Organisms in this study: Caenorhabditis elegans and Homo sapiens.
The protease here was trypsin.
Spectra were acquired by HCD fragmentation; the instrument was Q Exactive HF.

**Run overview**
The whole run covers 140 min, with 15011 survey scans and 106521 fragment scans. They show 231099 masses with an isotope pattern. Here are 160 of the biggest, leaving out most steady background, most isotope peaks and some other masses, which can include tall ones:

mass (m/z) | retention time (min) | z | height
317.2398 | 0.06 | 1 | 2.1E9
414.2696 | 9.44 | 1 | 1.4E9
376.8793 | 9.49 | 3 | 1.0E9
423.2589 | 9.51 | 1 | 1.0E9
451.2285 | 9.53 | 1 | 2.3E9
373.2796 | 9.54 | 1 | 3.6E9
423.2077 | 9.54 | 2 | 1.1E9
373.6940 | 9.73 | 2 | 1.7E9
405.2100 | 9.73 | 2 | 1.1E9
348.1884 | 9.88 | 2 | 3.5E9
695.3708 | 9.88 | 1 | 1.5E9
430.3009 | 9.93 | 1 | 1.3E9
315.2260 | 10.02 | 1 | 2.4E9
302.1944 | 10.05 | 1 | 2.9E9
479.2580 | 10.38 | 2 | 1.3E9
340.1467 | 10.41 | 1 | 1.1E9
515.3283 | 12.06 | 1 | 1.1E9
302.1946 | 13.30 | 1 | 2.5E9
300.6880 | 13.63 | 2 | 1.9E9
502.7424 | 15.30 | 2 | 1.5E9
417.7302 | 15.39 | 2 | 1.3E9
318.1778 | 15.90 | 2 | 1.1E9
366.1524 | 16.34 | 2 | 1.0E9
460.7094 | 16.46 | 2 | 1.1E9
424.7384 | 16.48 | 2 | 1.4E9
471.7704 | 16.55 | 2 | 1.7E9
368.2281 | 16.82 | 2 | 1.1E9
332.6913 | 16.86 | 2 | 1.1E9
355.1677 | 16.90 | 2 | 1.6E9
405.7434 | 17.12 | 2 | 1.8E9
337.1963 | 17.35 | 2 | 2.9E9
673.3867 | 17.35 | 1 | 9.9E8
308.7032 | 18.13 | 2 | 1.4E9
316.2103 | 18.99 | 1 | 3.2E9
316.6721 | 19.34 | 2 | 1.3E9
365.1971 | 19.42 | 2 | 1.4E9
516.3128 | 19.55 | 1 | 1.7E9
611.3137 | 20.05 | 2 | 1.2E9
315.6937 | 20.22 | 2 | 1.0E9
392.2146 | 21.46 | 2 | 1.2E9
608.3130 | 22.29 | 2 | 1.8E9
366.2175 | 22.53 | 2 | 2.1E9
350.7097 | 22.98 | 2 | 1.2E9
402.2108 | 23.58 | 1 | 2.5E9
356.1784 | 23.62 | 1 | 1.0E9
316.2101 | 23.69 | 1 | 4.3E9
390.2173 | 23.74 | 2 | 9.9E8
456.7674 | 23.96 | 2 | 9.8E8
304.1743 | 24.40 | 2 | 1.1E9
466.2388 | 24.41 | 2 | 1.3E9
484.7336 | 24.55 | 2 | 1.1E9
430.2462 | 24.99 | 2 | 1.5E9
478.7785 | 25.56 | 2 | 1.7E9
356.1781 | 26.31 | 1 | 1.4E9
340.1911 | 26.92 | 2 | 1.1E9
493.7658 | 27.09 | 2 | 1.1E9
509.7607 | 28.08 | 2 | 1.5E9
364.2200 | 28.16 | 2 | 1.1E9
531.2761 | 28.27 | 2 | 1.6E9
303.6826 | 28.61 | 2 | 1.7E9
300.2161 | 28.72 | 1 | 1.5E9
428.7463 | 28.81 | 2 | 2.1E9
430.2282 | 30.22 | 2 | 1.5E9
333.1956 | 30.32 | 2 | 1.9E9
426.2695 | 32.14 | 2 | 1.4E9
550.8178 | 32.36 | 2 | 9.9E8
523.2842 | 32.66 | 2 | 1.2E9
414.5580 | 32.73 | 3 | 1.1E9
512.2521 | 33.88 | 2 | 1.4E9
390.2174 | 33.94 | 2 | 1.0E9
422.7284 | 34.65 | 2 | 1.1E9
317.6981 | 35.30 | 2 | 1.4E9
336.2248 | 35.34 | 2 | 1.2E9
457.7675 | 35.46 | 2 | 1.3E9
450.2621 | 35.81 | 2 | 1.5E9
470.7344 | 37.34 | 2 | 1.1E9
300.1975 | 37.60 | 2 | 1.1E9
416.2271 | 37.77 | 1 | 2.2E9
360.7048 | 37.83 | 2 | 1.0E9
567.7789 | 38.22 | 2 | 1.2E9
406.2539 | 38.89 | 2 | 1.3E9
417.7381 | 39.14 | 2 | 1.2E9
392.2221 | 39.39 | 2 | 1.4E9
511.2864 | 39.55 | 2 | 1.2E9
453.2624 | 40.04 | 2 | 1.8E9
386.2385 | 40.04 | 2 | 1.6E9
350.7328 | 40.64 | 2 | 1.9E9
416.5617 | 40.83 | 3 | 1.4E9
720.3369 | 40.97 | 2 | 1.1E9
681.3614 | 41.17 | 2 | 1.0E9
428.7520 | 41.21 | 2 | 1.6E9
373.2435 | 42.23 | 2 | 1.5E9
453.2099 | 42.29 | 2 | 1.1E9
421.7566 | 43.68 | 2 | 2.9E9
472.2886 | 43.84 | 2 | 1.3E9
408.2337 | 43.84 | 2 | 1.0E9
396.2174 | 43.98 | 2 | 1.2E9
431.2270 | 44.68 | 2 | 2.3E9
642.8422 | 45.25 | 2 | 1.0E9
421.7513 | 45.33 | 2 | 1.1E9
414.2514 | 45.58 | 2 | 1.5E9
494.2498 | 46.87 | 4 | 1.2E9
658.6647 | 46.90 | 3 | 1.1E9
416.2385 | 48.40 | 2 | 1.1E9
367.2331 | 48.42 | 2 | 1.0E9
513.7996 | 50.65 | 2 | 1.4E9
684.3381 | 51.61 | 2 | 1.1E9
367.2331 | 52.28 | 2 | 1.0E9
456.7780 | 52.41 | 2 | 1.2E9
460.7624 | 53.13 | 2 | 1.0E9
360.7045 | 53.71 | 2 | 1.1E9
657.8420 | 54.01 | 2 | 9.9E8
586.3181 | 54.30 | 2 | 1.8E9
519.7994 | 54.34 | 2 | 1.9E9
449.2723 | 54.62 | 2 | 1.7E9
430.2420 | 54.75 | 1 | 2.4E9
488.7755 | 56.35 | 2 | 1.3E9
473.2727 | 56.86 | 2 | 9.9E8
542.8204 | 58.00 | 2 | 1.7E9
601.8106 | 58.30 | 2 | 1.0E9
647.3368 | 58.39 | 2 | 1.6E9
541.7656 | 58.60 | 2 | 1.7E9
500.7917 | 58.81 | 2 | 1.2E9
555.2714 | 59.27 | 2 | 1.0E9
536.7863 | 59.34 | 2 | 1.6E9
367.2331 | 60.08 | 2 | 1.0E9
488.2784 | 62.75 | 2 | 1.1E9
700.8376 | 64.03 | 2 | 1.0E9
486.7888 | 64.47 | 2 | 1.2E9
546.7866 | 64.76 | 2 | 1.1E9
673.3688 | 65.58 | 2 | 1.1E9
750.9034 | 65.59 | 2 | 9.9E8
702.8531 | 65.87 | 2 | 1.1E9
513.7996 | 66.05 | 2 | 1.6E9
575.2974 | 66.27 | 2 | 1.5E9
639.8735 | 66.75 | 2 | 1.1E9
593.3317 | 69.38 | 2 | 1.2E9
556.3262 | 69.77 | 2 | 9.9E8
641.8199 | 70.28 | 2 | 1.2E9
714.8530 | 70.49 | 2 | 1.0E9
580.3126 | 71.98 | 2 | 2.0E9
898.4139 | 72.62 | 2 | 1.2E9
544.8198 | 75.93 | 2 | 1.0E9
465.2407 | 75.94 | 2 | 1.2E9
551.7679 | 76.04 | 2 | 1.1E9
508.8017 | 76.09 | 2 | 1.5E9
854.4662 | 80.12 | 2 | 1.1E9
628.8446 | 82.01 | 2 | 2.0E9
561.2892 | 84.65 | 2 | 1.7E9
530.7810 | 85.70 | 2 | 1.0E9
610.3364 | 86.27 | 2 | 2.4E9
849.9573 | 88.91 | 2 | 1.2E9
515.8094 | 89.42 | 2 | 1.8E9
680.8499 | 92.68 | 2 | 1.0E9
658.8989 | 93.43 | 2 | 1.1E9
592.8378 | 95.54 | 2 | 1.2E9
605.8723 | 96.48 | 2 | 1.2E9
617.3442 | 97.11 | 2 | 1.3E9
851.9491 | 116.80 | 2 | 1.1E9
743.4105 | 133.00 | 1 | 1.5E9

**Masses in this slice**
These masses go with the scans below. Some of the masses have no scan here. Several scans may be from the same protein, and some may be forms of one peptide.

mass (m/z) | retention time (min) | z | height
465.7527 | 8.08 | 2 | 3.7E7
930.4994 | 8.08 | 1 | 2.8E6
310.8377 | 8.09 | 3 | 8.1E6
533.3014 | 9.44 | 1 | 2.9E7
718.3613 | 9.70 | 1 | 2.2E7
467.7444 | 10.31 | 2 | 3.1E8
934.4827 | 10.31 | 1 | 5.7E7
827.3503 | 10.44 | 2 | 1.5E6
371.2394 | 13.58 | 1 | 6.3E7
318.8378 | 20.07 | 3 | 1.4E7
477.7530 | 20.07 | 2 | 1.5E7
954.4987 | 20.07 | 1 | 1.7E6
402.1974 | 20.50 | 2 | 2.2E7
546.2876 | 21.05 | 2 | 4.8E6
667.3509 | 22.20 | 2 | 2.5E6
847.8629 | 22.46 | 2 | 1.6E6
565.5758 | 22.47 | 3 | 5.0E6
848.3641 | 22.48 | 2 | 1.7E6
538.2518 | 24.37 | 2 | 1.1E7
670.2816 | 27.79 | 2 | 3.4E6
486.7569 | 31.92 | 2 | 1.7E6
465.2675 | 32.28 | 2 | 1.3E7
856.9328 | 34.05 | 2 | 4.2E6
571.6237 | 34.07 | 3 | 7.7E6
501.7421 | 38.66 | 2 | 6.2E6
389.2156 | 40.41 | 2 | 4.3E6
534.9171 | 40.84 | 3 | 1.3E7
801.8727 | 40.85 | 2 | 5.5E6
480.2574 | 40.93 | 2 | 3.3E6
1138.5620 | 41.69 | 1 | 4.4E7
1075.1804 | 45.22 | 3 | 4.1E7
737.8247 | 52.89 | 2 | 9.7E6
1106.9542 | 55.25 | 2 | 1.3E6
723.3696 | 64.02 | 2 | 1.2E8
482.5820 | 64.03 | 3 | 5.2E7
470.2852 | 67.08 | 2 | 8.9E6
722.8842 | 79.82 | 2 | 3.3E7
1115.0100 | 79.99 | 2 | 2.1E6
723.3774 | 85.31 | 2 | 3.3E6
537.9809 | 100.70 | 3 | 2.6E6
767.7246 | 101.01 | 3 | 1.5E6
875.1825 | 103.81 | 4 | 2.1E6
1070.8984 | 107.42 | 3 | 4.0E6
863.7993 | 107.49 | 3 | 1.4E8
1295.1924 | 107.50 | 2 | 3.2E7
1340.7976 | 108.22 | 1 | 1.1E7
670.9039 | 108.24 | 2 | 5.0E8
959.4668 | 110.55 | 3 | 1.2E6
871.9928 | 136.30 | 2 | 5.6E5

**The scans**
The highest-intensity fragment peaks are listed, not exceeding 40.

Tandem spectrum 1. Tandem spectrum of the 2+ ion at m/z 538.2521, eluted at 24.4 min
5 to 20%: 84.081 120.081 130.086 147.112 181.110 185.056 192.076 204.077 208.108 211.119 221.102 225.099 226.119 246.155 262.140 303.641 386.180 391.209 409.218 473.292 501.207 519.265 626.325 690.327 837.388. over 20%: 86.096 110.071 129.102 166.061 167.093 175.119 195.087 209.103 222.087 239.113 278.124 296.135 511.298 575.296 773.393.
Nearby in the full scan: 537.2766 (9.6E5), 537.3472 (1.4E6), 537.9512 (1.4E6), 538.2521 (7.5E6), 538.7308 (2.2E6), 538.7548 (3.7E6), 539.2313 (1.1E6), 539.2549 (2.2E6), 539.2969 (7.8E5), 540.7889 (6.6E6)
Peptide: THFDPM(ox)GVR
Certainty: high
From: tRNA (guanine(27)-N(2))-dimethyltransferase (TRMT1L, Q7Z2T5, Homo sapiens)
Peak annotations: 110.07: imm H; 120.08: imm F; 175.12: y1; 211.12: a2; 221.10: b2-H2O; 239.11: b2; 386.18: b3; 501.21: b4; 511.30: y5-CH4SO; 575.30: y5; 626.33: y6-CH4SO; 690.33: y6; 773.39: y7-CH4SO; 837.39: y7

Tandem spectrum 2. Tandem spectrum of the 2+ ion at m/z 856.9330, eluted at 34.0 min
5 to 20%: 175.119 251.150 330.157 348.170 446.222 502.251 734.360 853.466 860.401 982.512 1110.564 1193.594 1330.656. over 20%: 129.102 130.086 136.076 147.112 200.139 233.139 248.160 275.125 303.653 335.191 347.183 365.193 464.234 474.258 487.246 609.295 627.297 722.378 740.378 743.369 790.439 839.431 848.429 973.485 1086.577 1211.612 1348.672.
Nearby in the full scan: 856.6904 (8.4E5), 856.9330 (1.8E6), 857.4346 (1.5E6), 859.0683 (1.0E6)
Peptide: NLHHTQELLYESTK
Certainty: high
From: Coiled-coil domain-containing protein 77 (CCDC77, Q9BR77, Homo sapiens)
Peak annotations: 129.10: y1-H2O; 130.09: y1-NH3; 136.08: imm Y; 147.11: y1; 200.14: a2; 248.16: y2; 251.15: int(LH); 275.13: int(HH); 335.19: y3; 347.18: b3-H2O; 348.17: b3-NH3; 365.19: b3; 446.22: y4-H2O; 464.23: y4; 474.26: a4; 487.25: b8++; 502.25: b4; 627.30: y5; 722.38: y6-H2O; 734.36: y12-H2O++; 740.38: y6; 743.37: y12++; 853.47: y7; 860.40: b7; 973.49: b8; 982.51: y8; 1086.58: b9; 1110.56: y9; 1193.59: y10-H2O; 1211.61: y10; 1330.66: y11-H2O; 1348.67: y11

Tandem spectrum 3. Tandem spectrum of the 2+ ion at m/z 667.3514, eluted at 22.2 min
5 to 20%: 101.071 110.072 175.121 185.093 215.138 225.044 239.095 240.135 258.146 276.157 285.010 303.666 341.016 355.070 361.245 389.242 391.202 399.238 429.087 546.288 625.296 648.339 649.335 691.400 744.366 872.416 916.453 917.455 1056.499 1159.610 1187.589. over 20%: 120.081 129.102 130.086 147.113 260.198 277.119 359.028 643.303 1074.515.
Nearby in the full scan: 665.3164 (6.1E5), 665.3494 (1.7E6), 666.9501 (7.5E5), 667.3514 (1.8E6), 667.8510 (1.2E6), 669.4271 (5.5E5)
Peptide: ELREN(deam)TQTTIK
Certainty: high
From: Heterogeneous nuclear ribonucleoprotein K (HNRNPK, P61978, Homo sapiens)
Peak annotations: 101.07: imm Q; 129.10: y1-H2O; 130.09: y1-NH3; 147.11: y1; 215.14: a2; 260.20: y2; 361.25: y3; 399.24: b3; 546.29: y9++; 625.30: b5-H2O; 643.30: b5; 691.40: y6; 744.37: b6; 872.42: b7; 917.46: y8-H2O; 1056.50: b9-H2O; 1074.52: b9; 1187.59: b10

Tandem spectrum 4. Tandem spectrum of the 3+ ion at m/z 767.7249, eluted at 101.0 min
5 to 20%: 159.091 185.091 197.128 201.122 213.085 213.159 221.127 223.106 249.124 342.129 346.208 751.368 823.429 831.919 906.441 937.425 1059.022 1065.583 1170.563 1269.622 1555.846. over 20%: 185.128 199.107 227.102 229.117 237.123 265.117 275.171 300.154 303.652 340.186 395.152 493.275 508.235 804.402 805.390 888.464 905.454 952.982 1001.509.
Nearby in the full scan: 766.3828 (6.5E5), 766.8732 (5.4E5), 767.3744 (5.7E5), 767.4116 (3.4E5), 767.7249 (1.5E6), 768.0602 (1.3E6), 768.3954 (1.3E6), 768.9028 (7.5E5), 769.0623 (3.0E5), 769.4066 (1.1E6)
Peptide: ALDPELLLLRDDGEEEFAGAK
Certainty: high
From: Cell cycle and apoptosis regulator protein 2 (CCAR2, Q8N163, Homo sapiens)
Peak annotations: 185.13: b2; 201.12: y2-NH3; 275.17: y3; 300.15: b3; 340.19: int(PEL); 342.13: int(DPE); 346.21: y4; 493.28: y5; 508.24: b5-H2O; 751.37: y7; 831.92: y15++; 888.46: y16++; 937.43: y9; 952.98: y17++; 1001.51: y18++; 1059.02: y19++

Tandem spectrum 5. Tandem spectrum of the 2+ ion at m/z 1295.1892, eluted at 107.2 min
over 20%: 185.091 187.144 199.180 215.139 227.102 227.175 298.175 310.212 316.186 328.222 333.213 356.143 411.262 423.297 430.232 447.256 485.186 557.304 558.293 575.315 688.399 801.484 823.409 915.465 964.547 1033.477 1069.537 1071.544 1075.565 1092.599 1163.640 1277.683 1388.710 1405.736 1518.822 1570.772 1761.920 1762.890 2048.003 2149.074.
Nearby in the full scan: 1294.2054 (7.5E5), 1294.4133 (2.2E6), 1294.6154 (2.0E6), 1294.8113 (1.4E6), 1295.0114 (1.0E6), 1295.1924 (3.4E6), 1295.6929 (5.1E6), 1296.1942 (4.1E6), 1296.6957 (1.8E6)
Peptide: IITITGTQDQIQNAQYLLQNSVK
Certainty: fairly high
From: Heterogeneous nuclear ribonucleoprotein K (HNRNPK, P61978, Homo sapiens)
Peak annotations: 187.14: int(IT-CO); 199.18: a2; 215.14: int(IT); 227.18: b2; 310.21: b3-H2O; 316.19: y3-NH3; 328.22: b3; 333.21: y3; 423.30: b4-H2O; 430.23: y4-NH3; 447.26: y4; 557.30: y5-H2O; 558.29: y5-NH3; 575.32: y5; 688.40: y6; 801.48: y7; 964.55: y8; 1075.57: y9-NH3; 1092.60: y9; 1163.64: y10; 1277.68: y11; 1388.71: y12-NH3; 1405.74: y12; 1518.82: y13; 1761.92: y15; 2149.07: y19

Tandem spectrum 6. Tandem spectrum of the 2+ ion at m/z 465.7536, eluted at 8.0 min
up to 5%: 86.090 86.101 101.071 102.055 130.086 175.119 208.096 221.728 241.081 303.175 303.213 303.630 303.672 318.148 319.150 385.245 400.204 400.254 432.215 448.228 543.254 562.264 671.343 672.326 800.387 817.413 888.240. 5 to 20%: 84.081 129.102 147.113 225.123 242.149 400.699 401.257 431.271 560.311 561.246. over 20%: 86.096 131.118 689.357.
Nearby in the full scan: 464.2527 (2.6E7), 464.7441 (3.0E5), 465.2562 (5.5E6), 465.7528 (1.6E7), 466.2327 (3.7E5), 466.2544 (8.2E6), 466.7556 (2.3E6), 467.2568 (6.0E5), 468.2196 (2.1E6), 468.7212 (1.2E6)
Peptide: LQEEQRK
Certainty: high
From: Large ribosomal subunit protein mL52 (MRPL52, Q86TS9, Homo sapiens) (or a close relative)
Peak annotations: 84.08: imm K-NH3; 86.10: imm L/I; 101.07: imm Q; 102.06: imm E; 129.10: y1-H2O; 130.09: y1-NH3; 147.11: y1; 225.12: b2-NH3; 242.15: b2; 303.21: y2; 400.20: y6-H2O++; 400.70: y6-NH3++; 431.27: y3; 560.31: y4; 671.34: y5-H2O; 672.33: y5-NH3; 689.36: y5; 800.39: y6-NH3; 817.41: y6

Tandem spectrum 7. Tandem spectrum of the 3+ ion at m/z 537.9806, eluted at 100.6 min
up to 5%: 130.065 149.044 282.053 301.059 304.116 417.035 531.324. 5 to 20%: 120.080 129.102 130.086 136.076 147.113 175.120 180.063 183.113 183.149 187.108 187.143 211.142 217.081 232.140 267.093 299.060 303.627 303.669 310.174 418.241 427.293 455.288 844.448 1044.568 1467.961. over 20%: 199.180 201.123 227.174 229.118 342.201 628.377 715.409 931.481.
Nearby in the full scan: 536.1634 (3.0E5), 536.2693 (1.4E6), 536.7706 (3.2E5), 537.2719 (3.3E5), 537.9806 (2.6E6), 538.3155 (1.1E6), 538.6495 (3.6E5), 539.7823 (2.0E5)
Peptide: IILDLISESPIK(cm)GR
Certainty: medium
From: Heterogeneous nuclear ribonucleoprotein K (HNRNPK, P61978, Homo sapiens), if the peptide is right
Peak annotations: 175.12: y1; 183.11: int(IS-H2O); 183.15: int(PI-CO); 199.18: a2; 201.12: int(IS); 211.14: int(PI); 217.08: int(SE); 227.17: b2; 229.12: int(LD); 232.14: y2; 304.12: int(SES); 342.20: int(ILD); 418.24: y3; 427.29: a4; 455.29: b4; 531.32: y4; 628.38: y5; 715.41: y6; 844.45: y7; 931.48: y8; 1044.57: y9

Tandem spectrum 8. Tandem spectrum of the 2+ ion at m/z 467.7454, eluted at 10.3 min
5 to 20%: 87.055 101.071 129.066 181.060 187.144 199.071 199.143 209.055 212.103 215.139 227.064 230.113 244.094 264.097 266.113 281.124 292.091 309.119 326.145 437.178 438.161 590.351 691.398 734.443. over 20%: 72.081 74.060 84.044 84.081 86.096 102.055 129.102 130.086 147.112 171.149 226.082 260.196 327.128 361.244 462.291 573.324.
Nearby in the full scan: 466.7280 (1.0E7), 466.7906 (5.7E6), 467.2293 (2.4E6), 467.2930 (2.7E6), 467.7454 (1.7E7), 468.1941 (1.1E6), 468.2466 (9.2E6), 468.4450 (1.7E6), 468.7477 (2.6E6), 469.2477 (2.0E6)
Relative to scan 3, the neutral mass is about 399.21 Da lighter. Recurring here: scan 3's y1, y2, y3 and y6. Shifted by that mass: scan 3's b5 to 244.09 (b2 here).
Peptide: ENTQTTIK
Certainty: high
From: Heterogeneous nuclear ribonucleoprotein K (HNRNPK, P61978, Homo sapiens)
Peak annotations: 74.06: imm T; 84.04: imm E-H2O; 84.08: imm K-NH3; 86.10: imm L/I; 87.06: imm N; 101.07: imm Q; 102.06: a1; 129.10: y1-H2O; 130.09: y1-NH3; 147.11: y1; 187.14: int(TI-CO); 212.10: int(TQ-H2O); 215.14: int(TI); 226.08: b2-H2O; 227.06: b2-NH3; 230.11: int(TQ); 244.09: b2; 260.20: y2; 327.13: b3-H2O; 361.24: y3; 462.29: y4; 573.32: y5-NH3; 590.35: y5; 691.40: y6

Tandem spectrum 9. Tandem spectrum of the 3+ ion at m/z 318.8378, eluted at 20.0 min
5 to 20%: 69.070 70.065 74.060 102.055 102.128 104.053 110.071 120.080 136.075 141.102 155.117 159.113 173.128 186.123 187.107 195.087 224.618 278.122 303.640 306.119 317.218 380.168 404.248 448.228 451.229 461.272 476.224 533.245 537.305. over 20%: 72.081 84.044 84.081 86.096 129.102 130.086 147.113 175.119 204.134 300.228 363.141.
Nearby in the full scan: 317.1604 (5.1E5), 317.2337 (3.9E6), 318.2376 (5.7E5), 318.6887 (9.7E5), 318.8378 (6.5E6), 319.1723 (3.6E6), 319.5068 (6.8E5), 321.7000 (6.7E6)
Peptide: EGHGLGSLGK
Certainty: high
From: SURP and G-patch domain-containing protein 2 (SUGP2, Q8IX01, Homo sapiens)
Peak annotations: 74.06: y1++; 84.04: imm E-H2O; 84.08: imm K-NH3; 86.10: imm L/I; 102.06: a1; 110.07: imm H; 129.10: y1-H2O; 130.09: y1-NH3; 147.11: y1; 159.11: y3++; 186.12: y2-H2O; 187.11: y2-NH3; 195.09: int(GH); 204.13: y2; 306.12: b3-H2O; 317.22: y3; 363.14: b4-H2O; 404.25: y4; 461.27: y5; 476.22: b5-H2O; 533.25: b6-H2O

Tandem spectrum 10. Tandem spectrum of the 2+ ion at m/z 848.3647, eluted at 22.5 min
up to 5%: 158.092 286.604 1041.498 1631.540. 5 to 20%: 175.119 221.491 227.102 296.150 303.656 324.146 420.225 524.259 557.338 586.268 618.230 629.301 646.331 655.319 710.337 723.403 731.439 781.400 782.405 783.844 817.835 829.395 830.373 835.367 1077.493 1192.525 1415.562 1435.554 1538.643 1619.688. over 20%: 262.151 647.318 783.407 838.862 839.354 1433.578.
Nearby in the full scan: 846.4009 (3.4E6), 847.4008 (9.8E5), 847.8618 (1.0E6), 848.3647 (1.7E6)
Peptide: EC(cam)GRDLEFSHSDSR selected as M+1
Certainty: fairly high
From: SURP and G-patch domain-containing protein 2 (SUGP2, Q8IX01, Homo sapiens)
Peak annotations: 158.09: y1-NH3; 175.12: y1; 262.15: y2; 618.23: b5; 835.37: y7; 838.86: p-H2O++; 839.35: p-NH3++; 1077.49: y9; 1192.53: y10; 1415.56: b12-H2O; 1433.58: b12

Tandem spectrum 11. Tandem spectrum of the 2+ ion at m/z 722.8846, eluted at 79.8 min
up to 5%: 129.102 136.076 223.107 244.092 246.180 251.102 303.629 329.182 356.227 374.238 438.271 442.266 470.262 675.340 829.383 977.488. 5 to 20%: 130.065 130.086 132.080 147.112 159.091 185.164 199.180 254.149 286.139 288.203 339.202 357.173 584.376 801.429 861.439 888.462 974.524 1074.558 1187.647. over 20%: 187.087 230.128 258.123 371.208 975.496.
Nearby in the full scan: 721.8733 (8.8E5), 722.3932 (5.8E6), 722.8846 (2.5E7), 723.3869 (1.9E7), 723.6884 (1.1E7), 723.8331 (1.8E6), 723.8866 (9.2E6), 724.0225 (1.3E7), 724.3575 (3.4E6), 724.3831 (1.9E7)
Peptide: AWLVSSGC(cam)PLQVK
Certainty: high
From: SURP and G-patch domain-containing protein 2 (SUGP2, Q8IX01, Homo sapiens)
Peak annotations: 129.10: y1-H2O; 130.09: y1-NH3; 147.11: y1; 159.09: imm W; 230.13: a2; 246.18: y2; 258.12: b2; 339.20: int(PLQ); 356.23: y3-H2O; 371.21: b3; 374.24: y3; 438.27: int(PLQV); 584.38: y5; 801.43: y7; 888.46: y8; 975.50: y9; 1074.56: y10; 1187.65: y11

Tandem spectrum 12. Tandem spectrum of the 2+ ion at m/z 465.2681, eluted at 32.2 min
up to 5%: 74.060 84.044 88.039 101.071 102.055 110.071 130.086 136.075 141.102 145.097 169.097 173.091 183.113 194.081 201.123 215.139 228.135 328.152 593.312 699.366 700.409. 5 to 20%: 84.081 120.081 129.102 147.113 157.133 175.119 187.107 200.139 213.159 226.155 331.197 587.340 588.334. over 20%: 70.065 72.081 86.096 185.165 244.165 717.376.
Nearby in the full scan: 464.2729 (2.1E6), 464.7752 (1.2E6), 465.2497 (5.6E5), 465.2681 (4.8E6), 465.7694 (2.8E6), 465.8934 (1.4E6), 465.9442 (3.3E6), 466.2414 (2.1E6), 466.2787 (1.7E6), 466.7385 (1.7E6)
Peptide: VIEGSLSPK
Certainty: high
From: SURP and G-patch domain-containing protein 2 (SUGP2, Q8IX01, Homo sapiens)
Peak annotations: 70.07: imm P; 72.08: imm V; 84.04: imm E-H2O; 84.08: imm K-NH3; 86.10: imm L/I; 102.06: imm E; 129.10: y1-H2O; 130.09: y1-NH3; 147.11: y1; 183.11: int(SL-H2O); 185.17: a2; 201.12: int(SL); 213.16: b2; 226.16: y2-H2O; 244.17: y2; 331.20: y3; 588.33: y6; 699.37: y7-H2O; 717.38: y7

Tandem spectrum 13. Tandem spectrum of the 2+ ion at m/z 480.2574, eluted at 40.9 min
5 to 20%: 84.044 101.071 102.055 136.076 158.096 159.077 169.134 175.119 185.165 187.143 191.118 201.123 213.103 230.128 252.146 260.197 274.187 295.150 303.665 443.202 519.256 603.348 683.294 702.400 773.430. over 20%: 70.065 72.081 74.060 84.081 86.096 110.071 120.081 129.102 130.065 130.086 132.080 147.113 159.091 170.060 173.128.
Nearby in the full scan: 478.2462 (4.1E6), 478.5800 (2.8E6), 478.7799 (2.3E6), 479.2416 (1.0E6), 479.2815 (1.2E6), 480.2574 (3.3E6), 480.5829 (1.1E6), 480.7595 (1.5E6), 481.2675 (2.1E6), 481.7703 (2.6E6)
Peptide: WAGFHTIK
Certainty: high
From: SURP and G-patch domain-containing protein 2 (SUGP2, Q8IX01, Homo sapiens)
Peak annotations: 74.06: imm T; 84.08: imm K-NH3; 86.10: imm L/I; 110.07: imm H; 120.08: imm F; 129.10: y1-H2O; 130.09: y1-NH3; 147.11: y1; 159.09: imm W; 230.13: a2; 260.20: y2; 443.20: int(GFHT); 702.40: y6; 773.43: y7

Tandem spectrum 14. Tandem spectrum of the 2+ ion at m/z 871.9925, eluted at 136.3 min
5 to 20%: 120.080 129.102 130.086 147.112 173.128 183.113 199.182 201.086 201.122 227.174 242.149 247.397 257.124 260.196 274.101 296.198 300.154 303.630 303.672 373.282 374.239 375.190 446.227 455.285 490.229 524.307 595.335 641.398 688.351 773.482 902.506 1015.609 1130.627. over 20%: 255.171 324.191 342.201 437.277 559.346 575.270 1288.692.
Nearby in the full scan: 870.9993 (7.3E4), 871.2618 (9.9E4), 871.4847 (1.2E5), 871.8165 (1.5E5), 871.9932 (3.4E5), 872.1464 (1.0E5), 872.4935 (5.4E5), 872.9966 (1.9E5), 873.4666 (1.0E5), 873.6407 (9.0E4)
Peptide: (fo)-ILSISADIETIGEILK
Certainty: fairly high
From: Heterogeneous nuclear ribonucleoprotein K (HNRNPK, P61978, Homo sapiens)
Peak annotations: 129.10: y1-H2O; 130.09: y1-NH3; 147.11: y1; 173.13: int(LS-CO); 183.11: int(LS-H2O); 201.12: int(LS); 227.17: a2; 255.17: b2; 260.20: y2; 274.10: int(SAD); 300.15: int(ADI); 324.19: b3-H2O; 342.20: b3; 373.28: y3; 437.28: b4-H2O; 455.29: b4; 524.31: b5-H2O; 559.35: y5; 595.34: b6-H2O; 773.48: y7; 902.51: y8; 1015.61: y9; 1130.63: y10; 1288.69: y12

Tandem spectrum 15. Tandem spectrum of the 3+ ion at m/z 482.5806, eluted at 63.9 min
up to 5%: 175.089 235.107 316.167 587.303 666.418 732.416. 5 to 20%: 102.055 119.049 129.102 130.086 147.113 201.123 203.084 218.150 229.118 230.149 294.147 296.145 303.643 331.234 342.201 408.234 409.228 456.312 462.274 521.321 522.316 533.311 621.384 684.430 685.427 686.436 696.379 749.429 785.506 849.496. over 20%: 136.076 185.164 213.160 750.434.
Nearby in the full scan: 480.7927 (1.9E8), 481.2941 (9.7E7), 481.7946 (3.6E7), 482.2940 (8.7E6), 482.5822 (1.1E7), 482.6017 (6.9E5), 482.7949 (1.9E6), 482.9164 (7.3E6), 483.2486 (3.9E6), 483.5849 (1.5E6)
Peptide: KSEIEYYAMLAK
Certainty: high
From: Large ribosomal subunit protein eL30 (RPL30, P62888, Homo sapiens)
Peak annotations: 102.06: imm E; 129.10: y1-H2O; 130.09: y1-NH3; 136.08: imm Y; 147.11: y1; 201.12: y2-NH3; 218.15: y2; 316.17: int(AML); 331.23: y3; 462.27: y4; 533.31: y5; 587.30: b5; 696.38: y6

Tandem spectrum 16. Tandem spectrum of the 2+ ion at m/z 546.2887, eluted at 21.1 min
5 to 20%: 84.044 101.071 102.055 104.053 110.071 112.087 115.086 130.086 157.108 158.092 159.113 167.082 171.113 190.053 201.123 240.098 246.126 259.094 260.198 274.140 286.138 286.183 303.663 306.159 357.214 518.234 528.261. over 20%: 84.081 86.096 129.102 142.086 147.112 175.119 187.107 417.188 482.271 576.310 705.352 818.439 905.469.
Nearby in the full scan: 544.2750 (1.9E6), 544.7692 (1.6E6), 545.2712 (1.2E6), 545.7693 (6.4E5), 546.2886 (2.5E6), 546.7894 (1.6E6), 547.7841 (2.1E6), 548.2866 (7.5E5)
Peptide: K(cm)SLESINSR
Certainty: medium
From: Large ribosomal subunit protein eL30 (RPL30, P62888, Homo sapiens), if the peptide is right
Peak annotations: 84.04: imm E-H2O; 86.10: imm L/I; 102.06: imm E; 112.09: imm R-NH3; 157.11: y1-H2O; 158.09: y1-NH3; 159.11: a1; 175.12: y1; 274.14: b2; 576.31: y5; 705.35: y6; 818.44: y7; 905.47: y8

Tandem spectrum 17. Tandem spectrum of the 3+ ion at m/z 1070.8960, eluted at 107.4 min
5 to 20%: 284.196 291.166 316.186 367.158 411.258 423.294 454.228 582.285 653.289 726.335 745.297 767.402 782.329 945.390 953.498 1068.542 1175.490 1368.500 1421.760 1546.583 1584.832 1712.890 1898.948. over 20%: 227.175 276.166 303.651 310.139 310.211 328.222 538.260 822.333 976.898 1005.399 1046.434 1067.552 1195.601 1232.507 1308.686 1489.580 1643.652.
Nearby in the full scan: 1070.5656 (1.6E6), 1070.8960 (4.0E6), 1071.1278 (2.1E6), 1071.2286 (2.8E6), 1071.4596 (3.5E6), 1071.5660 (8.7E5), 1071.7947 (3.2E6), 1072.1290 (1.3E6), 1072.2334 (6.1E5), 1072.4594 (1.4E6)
Peptide: IITITGTQDQIQNAQYLLQNSVK(cm)QYSGK
Certainty: very low
From: Heterogeneous nuclear ribonucleoprotein K (HNRNPK, P61978, Homo sapiens), if the peptide is right
Peak annotations: 227.18: b2; 291.17: y3; 310.21: b3-H2O; 316.19: int(TIT); 328.22: b3; 423.29: b4-H2O; 454.23: y4; 582.29: y5; 1898.95: y16

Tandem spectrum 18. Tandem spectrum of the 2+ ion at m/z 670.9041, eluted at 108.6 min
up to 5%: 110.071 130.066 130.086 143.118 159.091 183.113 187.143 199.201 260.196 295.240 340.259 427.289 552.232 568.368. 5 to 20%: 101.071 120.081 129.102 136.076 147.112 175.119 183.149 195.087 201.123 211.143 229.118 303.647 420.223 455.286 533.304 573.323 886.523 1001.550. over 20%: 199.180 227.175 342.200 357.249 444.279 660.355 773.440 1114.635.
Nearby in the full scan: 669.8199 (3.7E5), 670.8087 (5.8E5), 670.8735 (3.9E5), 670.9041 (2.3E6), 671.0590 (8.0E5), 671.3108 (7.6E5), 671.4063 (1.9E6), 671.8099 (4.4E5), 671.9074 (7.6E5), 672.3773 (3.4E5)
Peptide: IILDLISESPIK
Certainty: high
From: Heterogeneous nuclear ribonucleoprotein K (HNRNPK, P61978, Homo sapiens)
Peak annotations: 129.10: y1-H2O; 130.09: y1-NH3; 147.11: y1; 183.11: int(IS-H2O); 183.15: int(PI-CO); 199.18: a2; 201.12: int(IS); 211.14: int(PI); 227.18: b2; 229.12: int(LD); 260.20: y2; 340.26: b3; 342.20: int(ILD); 357.25: y3; 427.29: a4; 444.28: y4; 455.29: b4; 568.37: b5; 573.32: y5; 660.36: y6; 773.44: y7; 886.52: y8; 1001.55: y9; 1114.64: y10

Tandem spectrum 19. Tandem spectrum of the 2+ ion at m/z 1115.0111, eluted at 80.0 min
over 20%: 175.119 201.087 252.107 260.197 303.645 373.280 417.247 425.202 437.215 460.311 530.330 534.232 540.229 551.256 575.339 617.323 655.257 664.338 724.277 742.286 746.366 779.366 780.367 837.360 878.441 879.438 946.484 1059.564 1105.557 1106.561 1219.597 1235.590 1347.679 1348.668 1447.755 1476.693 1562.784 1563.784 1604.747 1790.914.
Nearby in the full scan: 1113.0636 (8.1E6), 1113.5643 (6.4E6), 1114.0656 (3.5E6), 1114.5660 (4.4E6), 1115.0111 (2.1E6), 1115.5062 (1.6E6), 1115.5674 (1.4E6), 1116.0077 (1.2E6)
Peptide: LSNM(ox)YQEQC(cam)ISLEEELAR
Certainty: high
From: Coiled-coil domain-containing protein 77 (CCDC77, Q9BR77, Homo sapiens)
Peak annotations: 175.12: y1; 617.32: y5; 746.37: y6; 946.48: y8; 1059.56: y9; 1219.60: y10; 1476.69: y12; 1604.75: y13

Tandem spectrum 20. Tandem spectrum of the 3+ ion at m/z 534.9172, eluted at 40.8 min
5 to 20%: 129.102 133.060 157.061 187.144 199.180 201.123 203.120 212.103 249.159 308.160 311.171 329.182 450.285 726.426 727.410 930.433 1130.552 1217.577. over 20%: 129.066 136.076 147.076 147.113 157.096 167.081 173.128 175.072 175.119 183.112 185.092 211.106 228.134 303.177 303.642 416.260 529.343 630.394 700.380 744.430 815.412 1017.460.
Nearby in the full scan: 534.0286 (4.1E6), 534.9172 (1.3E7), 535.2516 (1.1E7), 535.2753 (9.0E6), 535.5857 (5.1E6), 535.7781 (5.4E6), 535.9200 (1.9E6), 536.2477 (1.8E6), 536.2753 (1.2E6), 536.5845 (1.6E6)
Peptide: SSNPSISDDSYFRK
Certainty: high
From: SURP and G-patch domain-containing protein 2 (SUGP2, Q8IX01, Homo sapiens)
Peak annotations: 129.10: y1-H2O; 136.08: imm Y; 147.08: a2; 147.11: y1; 157.06: b2-H2O; 175.07: b2; 450.29: y3; 700.38: y5; 815.41: y6; 930.43: y7; 1017.46: y8; 1130.55: y9; 1217.58: y10

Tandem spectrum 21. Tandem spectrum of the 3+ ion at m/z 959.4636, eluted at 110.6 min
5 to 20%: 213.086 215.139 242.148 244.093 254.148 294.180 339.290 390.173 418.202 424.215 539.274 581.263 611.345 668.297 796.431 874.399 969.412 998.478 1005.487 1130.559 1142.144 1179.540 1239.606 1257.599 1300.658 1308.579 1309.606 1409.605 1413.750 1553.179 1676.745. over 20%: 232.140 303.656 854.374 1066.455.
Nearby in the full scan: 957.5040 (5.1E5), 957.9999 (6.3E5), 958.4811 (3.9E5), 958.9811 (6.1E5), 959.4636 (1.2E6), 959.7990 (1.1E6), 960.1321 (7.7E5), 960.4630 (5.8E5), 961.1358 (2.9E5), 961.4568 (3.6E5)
Peptide: LQQGLAANPSGYGPLTELPDWSYADGR
Certainty: high
From: Large ribosomal subunit protein mL52 (MRPL52, Q86TS9, Homo sapiens)
Peak annotations: 213.09: int(PD); 215.14: int(LT); 232.14: y2; 242.15: b2; 244.09: int(ADG); 418.20: y4; 581.26: y5; 611.35: b6; 668.30: y6; 796.43: b8; 854.37: y7; 969.41: y8; 1066.46: y9; 1179.54: y10; 1239.61: b13-H2O; 1257.60: b13; 1308.58: y11; 1309.61: y25-NH3++; 1409.61: y12

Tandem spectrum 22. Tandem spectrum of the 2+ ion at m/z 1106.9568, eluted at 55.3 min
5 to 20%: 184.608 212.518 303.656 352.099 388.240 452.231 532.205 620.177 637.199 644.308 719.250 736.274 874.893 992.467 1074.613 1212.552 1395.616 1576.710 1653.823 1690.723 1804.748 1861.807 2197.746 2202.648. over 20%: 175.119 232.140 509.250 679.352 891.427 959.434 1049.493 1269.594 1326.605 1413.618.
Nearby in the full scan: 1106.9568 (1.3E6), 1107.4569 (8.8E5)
Peptide: M(ox)GM(ox)GNNYSGGYGTPDGLGGYGR
Certainty: high
From: Heterogeneous nuclear ribonucleoprotein H3 (HNRNPH3, P31942, Homo sapiens)
Peak annotations: 175.12: y1; 232.14: y2; 352.10: b3; 452.23: y4; 509.25: y5; 620.18: b6-NH3; 637.20: b6; 679.35: y7; 736.27: b7-CH4SO; 891.43: y9; 992.47: y10; 1049.49: y11; 1212.55: y12; 1269.59: y13; 1326.61: y14; 1395.62: y15-H2O; 1413.62: y15; 1576.71: y16; 1690.72: y17; 1861.81: y19

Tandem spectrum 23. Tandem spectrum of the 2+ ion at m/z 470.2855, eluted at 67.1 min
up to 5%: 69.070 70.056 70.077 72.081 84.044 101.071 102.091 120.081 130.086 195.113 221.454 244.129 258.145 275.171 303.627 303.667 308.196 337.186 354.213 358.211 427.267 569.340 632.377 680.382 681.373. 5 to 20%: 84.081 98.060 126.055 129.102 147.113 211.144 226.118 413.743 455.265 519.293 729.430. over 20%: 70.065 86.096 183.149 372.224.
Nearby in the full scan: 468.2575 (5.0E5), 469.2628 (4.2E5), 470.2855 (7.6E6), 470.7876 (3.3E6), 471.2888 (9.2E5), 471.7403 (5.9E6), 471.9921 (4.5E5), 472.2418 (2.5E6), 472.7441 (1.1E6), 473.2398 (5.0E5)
Peptide: IPPLFPQK
Certainty: high
From: Cell cycle and apoptosis regulator protein 2 (CCAR2, Q8N163, Homo sapiens)
Peak annotations: 70.07: imm P; 84.04: imm Q-NH3; 84.08: imm K-NH3; 86.10: imm L/I; 101.07: imm Q; 120.08: imm F; 129.10: y1-H2O; 130.09: y1-NH3; 147.11: y1; 183.15: a2; 195.11: int(PP); 211.14: b2; 226.12: int(PQ); 258.15: y2-NH3; 275.17: y2; 308.20: b3; 354.21: y3-H2O; 358.21: int(PLF); 372.22: y3; 413.74: y7++; 455.27: int(PPLF); 519.29: y4; 632.38: y5; 729.43: y6

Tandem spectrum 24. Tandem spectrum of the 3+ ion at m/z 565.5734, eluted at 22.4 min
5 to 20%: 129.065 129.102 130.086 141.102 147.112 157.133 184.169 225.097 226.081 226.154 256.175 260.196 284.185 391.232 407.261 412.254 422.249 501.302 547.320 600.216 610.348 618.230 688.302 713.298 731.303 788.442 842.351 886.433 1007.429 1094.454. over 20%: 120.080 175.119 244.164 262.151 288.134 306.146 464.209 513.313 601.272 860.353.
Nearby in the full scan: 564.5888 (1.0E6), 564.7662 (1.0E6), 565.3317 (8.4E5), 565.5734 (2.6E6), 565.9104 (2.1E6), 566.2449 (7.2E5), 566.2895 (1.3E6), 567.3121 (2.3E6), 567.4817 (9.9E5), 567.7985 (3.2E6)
Peptide: EC(cam)GRDLEFSHSDSR
Certainty: fairly high
From: SURP and G-patch domain-containing protein 2 (SUGP2, Q8IX01, Homo sapiens)
Peak annotations: 120.08: imm F; 175.12: y1; 225.10: int(SH); 262.15: y2; 464.21: y4; 600.22: b5-H2O; 601.27: y5; 618.23: b5; 688.30: y6; 713.30: b6-H2O; 731.30: b6; 842.35: b7-H2O; 860.35: b7; 1007.43: b8; 1094.45: b9

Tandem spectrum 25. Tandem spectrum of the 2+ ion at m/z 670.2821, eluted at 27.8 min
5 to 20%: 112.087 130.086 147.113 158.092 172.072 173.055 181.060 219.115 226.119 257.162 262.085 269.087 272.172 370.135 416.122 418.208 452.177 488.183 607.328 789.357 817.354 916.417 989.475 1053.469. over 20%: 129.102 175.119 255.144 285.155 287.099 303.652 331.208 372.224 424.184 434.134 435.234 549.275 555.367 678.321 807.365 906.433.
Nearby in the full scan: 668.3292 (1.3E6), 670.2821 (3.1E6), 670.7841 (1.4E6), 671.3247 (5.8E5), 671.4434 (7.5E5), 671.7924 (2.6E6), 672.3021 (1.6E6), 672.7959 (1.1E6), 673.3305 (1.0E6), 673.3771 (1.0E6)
Peptide: DGNM(ox)VEENPYR
Certainty: high
From: tRNA (guanine(27)-N(2))-dimethyltransferase (TRMT1L, Q7Z2T5, Homo sapiens)
Peak annotations: 112.09: imm R-NH3; 158.09: y1-NH3; 172.07: int(GN); 173.06: b2; 175.12: y1; 262.09: int(NM(ox)); 269.09: b3-H2O; 287.10: b3; 370.14: b4-CH4SO; 416.12: b4-H2O; 418.21: y3-NH3; 434.13: b4; 435.23: y3; 549.28: y4; 678.32: y5; 789.36: y6-H2O; 807.37: y6; 906.43: y7; 989.48: y8-CH4SO; 1053.47: y8

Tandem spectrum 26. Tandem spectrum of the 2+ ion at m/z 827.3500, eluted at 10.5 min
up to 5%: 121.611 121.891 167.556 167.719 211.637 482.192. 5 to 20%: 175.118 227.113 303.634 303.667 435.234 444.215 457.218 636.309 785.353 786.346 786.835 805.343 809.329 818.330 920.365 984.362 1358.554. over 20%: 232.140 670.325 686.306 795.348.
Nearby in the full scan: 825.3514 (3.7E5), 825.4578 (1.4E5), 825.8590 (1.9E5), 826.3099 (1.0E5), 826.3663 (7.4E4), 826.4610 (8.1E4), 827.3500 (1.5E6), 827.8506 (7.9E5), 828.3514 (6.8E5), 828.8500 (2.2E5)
Peptide: SRAEM(ox)YDDVHSDGR
Certainty: fairly high
From: SURP and G-patch domain-containing protein 2 (SUGP2, Q8IX01, Homo sapiens)
Peak annotations: 175.12: y1; 227.11: b2-NH3; 232.14: y2; 444.22: b4; 670.33: y6; 785.35: y7; 795.35: p-CH4SO++; 805.34: b7-CH4SO; 818.33: p-H2O++; 920.37: b8-CH4SO; 984.36: b8; 1358.55: b12-CH4SO

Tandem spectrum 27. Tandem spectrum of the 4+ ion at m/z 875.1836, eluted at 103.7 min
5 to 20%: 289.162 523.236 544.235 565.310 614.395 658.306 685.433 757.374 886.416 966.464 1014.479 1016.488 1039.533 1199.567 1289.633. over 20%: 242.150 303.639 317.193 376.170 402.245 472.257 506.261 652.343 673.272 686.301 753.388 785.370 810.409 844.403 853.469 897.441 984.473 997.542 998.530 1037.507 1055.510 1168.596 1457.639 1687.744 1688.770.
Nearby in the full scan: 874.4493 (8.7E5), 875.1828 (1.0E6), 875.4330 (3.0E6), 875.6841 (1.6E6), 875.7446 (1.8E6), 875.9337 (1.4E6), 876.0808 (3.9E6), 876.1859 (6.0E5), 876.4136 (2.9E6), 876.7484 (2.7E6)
Compared with scan 21, this peptide measures about 621.34 Da heavier. The peaks in common include that scan's b2. Shifted by that mass: scan 21's y2 to 853.47 (y8 here), y4 to 1039.53 (y10 here), y6 to 1289.63 (y12 here).
Peptide: LQQGLAANPSGYGPLTELPDWSYADGRPAPPMK
Certainty: low
From: Large ribosomal subunit protein mL52 (MRPL52, Q86TS9, Homo sapiens), if the peptide is right
Peak annotations: 242.15: b2; 472.26: y4; 844.40: y15++; 853.47: y8; 1039.53: y10; 1289.63: y12

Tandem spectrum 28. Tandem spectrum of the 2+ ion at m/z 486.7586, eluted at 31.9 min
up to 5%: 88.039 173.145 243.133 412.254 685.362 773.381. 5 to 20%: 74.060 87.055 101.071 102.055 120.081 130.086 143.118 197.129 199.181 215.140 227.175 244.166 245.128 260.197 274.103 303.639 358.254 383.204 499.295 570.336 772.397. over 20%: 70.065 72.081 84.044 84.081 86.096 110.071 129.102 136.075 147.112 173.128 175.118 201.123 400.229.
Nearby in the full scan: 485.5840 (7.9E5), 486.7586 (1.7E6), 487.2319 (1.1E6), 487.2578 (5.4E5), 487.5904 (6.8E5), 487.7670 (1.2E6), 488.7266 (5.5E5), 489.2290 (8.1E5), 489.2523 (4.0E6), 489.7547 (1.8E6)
Peptide: SLSDAVPQR
Certainty: high
From: SURP and G-patch domain-containing protein 2 (SUGP2, Q8IX01, Homo sapiens)
Peak annotations: 70.07: imm P; 72.08: imm V; 84.04: imm Q-NH3; 86.10: imm L/I; 88.04: imm D; 101.07: imm Q; 173.13: a2; 175.12: y1; 197.13: int(VP); 201.12: b2; 274.10: int(SDA); 383.20: y3-NH3; 400.23: y3; 499.30: y4; 570.34: y5; 685.36: y6; 772.40: y7

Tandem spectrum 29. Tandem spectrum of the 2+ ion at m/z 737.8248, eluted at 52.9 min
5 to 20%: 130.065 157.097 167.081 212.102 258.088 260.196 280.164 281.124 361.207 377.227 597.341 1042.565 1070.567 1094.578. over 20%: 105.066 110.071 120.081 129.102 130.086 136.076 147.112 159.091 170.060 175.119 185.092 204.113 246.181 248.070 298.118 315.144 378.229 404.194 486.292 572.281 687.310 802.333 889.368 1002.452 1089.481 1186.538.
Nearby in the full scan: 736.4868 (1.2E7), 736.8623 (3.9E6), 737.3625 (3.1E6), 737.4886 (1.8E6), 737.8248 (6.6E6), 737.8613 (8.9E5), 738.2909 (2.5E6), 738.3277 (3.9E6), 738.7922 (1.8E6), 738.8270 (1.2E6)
Against scan 20, this peptide measures about 128.09 Da lighter. Moved by the same mass: that scan's y5 to 572.28 (y4 here), y6 to 687.31 (y5 here), y7 to 802.33 (y6 here), y8 to 889.37 (y7 here), y9 to 1002.45 (y8 here).
Peptide: SSNPSISDDSYFR
Certainty: high
From: SURP and G-patch domain-containing protein 2 (SUGP2, Q8IX01, Homo sapiens)
Peak annotations: 120.08: imm F; 136.08: imm Y; 175.12: y1; 572.28: y4; 687.31: y5; 802.33: y6; 889.37: y7; 1002.45: y8; 1089.48: y9; 1186.54: y10

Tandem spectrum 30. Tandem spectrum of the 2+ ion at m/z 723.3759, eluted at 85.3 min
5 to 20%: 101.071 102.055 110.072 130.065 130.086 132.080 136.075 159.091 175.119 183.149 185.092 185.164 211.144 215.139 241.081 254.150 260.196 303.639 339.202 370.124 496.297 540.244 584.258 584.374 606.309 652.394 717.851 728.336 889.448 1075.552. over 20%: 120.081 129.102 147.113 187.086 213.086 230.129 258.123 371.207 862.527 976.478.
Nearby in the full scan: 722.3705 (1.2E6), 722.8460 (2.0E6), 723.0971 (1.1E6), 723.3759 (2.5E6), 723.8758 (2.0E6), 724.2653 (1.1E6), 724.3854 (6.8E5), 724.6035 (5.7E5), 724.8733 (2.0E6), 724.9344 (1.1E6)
Peptide: AWLVSSGC(cam)PLQ(deam)VK
Certainty: very low
From: SURP and G-patch domain-containing protein 2 (SUGP2, Q8IX01, Homo sapiens), if the peptide is right
Peak annotations: 129.10: y1-H2O; 130.09: y1-NH3; 147.11: y1; 159.09: imm W; 230.13: a2; 258.12: b2; 371.21: b3; 889.45: y8; 976.48: y9; 1075.55: y10

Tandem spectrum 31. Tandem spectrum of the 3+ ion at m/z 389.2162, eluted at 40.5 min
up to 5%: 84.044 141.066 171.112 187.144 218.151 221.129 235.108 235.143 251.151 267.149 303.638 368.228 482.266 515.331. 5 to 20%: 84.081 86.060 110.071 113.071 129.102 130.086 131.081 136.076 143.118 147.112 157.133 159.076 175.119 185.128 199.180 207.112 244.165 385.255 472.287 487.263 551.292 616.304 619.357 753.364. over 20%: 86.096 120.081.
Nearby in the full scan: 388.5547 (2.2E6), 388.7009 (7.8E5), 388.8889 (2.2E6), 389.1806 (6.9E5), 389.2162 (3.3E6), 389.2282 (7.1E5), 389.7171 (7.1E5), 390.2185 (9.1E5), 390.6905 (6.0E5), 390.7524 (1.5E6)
Peptide: TFRNLSKDGK
Certainty: very low
From: Calpain-13 (CAPN13, Q6MZZ7, Homo sapiens), if the peptide is right
Peak annotations: 84.08: imm K-NH3; 86.10: imm L/I; 120.08: imm F; 129.10: y1-H2O; 130.09: y1-NH3; 147.11: y1; 221.13: a2

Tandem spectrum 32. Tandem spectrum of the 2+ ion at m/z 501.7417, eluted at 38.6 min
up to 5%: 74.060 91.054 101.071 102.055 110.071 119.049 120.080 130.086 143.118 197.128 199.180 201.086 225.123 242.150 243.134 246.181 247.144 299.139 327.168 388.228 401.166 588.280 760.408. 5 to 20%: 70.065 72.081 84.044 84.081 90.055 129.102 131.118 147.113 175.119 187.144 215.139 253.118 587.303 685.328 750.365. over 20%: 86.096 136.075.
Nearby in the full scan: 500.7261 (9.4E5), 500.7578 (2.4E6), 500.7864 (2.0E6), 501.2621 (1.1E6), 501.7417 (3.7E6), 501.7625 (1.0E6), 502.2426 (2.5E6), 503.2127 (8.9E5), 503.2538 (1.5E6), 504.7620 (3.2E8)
Peptide: KSEIEYYA
Certainty: low
From: Large ribosomal subunit protein eL30 (RPL30, P62888, Homo sapiens), if the peptide is right
Peak annotations: 84.04: imm E-H2O; 84.08: imm K-NH3; 86.10: imm L/I; 90.06: y1; 102.06: imm E; 136.08: imm Y; 215.14: int(EI-CO); 225.12: int(EI-H2O); 243.13: int(EI); 253.12: y2; 327.17: b3-H2O; 587.30: b5; 750.37: b6

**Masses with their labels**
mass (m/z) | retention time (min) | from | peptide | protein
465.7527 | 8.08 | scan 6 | LQEEQRK | MRPL52 (or a close relative)
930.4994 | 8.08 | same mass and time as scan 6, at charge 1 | LQEEQRK | MRPL52 (or a close relative)
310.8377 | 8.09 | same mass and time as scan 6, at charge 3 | LQEEQRK | MRPL52 (or a close relative)
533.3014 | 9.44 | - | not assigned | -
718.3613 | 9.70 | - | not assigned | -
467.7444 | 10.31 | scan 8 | ENTQTTIK | HNRNPK
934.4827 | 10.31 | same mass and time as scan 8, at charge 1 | ENTQTTIK | HNRNPK
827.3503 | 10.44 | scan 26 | SRAEM(ox)YDDVHSDGR | SUGP2
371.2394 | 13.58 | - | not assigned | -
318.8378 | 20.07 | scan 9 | EGHGLGSLGK | SUGP2
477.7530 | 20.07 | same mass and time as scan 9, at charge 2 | EGHGLGSLGK | SUGP2
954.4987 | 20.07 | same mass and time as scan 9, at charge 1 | EGHGLGSLGK | SUGP2
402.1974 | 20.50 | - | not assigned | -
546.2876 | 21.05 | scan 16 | K(cm)SLESINSR (uncertain) | RPL30, if the peptide is right
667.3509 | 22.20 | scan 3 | ELREN(deam)TQTTIK | HNRNPK
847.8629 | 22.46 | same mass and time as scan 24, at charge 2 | EC(cam)GRDLEFSHSDSR | SUGP2
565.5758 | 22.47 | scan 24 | EC(cam)GRDLEFSHSDSR | SUGP2
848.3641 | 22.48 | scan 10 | EC(cam)GRDLEFSHSDSR selected as M+1 | SUGP2
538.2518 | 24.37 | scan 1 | THFDPM(ox)GVR | TRMT1L
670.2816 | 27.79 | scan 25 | DGNM(ox)VEENPYR | TRMT1L
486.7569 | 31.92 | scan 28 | SLSDAVPQR | SUGP2
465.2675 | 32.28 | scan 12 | VIEGSLSPK | SUGP2
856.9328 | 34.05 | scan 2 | NLHHTQELLYESTK | CCDC77
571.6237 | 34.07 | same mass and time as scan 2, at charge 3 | NLHHTQELLYESTK | CCDC77
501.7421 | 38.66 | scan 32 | KSEIEYYA (only a guess) | RPL30, if the peptide is right
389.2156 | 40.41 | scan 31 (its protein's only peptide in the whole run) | TFRNLSKDGK (only a guess) | CAPN13, if the peptide is right (rests on one peptide)
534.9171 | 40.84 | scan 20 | SSNPSISDDSYFRK | SUGP2
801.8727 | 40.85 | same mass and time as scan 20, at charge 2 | SSNPSISDDSYFRK | SUGP2
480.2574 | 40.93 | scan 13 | WAGFHTIK | SUGP2
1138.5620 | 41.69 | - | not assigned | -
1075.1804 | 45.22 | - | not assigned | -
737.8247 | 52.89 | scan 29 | SSNPSISDDSYFR | SUGP2
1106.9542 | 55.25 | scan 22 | M(ox)GM(ox)GNNYSGGYGTPDGLGGYGR | HNRNPH3
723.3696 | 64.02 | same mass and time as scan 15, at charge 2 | KSEIEYYAMLAK | RPL30
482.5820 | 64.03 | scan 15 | KSEIEYYAMLAK | RPL30
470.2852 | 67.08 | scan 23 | IPPLFPQK | CCAR2
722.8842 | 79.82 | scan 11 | AWLVSSGC(cam)PLQVK | SUGP2
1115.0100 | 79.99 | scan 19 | LSNM(ox)YQEQC(cam)ISLEEELAR | CCDC77
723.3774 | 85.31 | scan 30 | AWLVSSGC(cam)PLQ(deam)VK (only a guess) | SUGP2, if the peptide is right
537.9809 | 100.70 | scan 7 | IILDLISESPIK(cm)GR (uncertain) | HNRNPK, if the peptide is right
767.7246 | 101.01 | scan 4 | ALDPELLLLRDDGEEEFAGAK | CCAR2
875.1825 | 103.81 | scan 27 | LQQGLAANPSGYGPLTELPDWSYADGRPAPPMK (uncertain) | MRPL52, if the peptide is right
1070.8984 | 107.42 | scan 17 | IITITGTQDQIQNAQYLLQNSVK(cm)QYSGK (only a guess) | HNRNPK, if the peptide is right
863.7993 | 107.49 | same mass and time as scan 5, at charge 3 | IITITGTQDQIQNAQYLLQNSVK | HNRNPK
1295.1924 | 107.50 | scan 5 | IITITGTQDQIQNAQYLLQNSVK | HNRNPK
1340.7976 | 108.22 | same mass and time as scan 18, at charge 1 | IILDLISESPIK | HNRNPK
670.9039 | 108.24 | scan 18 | IILDLISESPIK | HNRNPK
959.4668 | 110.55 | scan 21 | LQQGLAANPSGYGPLTELPDWSYADGR | MRPL52
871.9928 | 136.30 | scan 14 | (fo)-ILSISADIETIGEILK | HNRNPK

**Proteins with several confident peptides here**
- Scans 1 and 25: 2 peptides of tRNA (guanine(27)-N(2))-dimethyltransferase (TRMT1L, Q7Z2T5, Homo sapiens). These scans cover residues 499-509 and 668-676 of its 733 residues.
- Scans 2 and 19: 2 peptides of Coiled-coil domain-containing protein 77 (CCDC77, Q9BR77, Homo sapiens). These scans cover residues 274-287 and 359-376 of its 488 residues.
- Scans 3, 5, 8, 14 and 18: 5 peptides of Heterogeneous nuclear ribonucleoprotein K (HNRNPK, P61978, Homo sapiens). These scans cover residues 87-102, 169-179, 208-219 and 434-456 of its 463 residues. Scans 7 and 17 may belong here too.
- Scans 4 and 23: 2 peptides of Cell cycle and apoptosis regulator protein 2 (CCAR2, Q8N163, Homo sapiens). These scans cover residues 155-162 and 647-667 of its 923 residues.
- Scans 6 and 21: 2 peptides of Large ribosomal subunit protein mL52 (MRPL52, Q86TS9, Homo sapiens). These scans cover residues 29-55 and 98-104 of its 123 residues. 1 of the peptides could also come from a close relative. Scan 27 may belong here too.
- Scans 9, 10, 11, 12, 13, 20, 24, 26, 28 and 29: 9 peptides of SURP and G-patch domain-containing protein 2 (SUGP2, Q8IX01, Homo sapiens). These scans cover residues 49-62, 92-119, 335-342, 533-545, 573-581, 597-605 and 1026-1035 of its 1082 residues. Scan 30 may belong here too.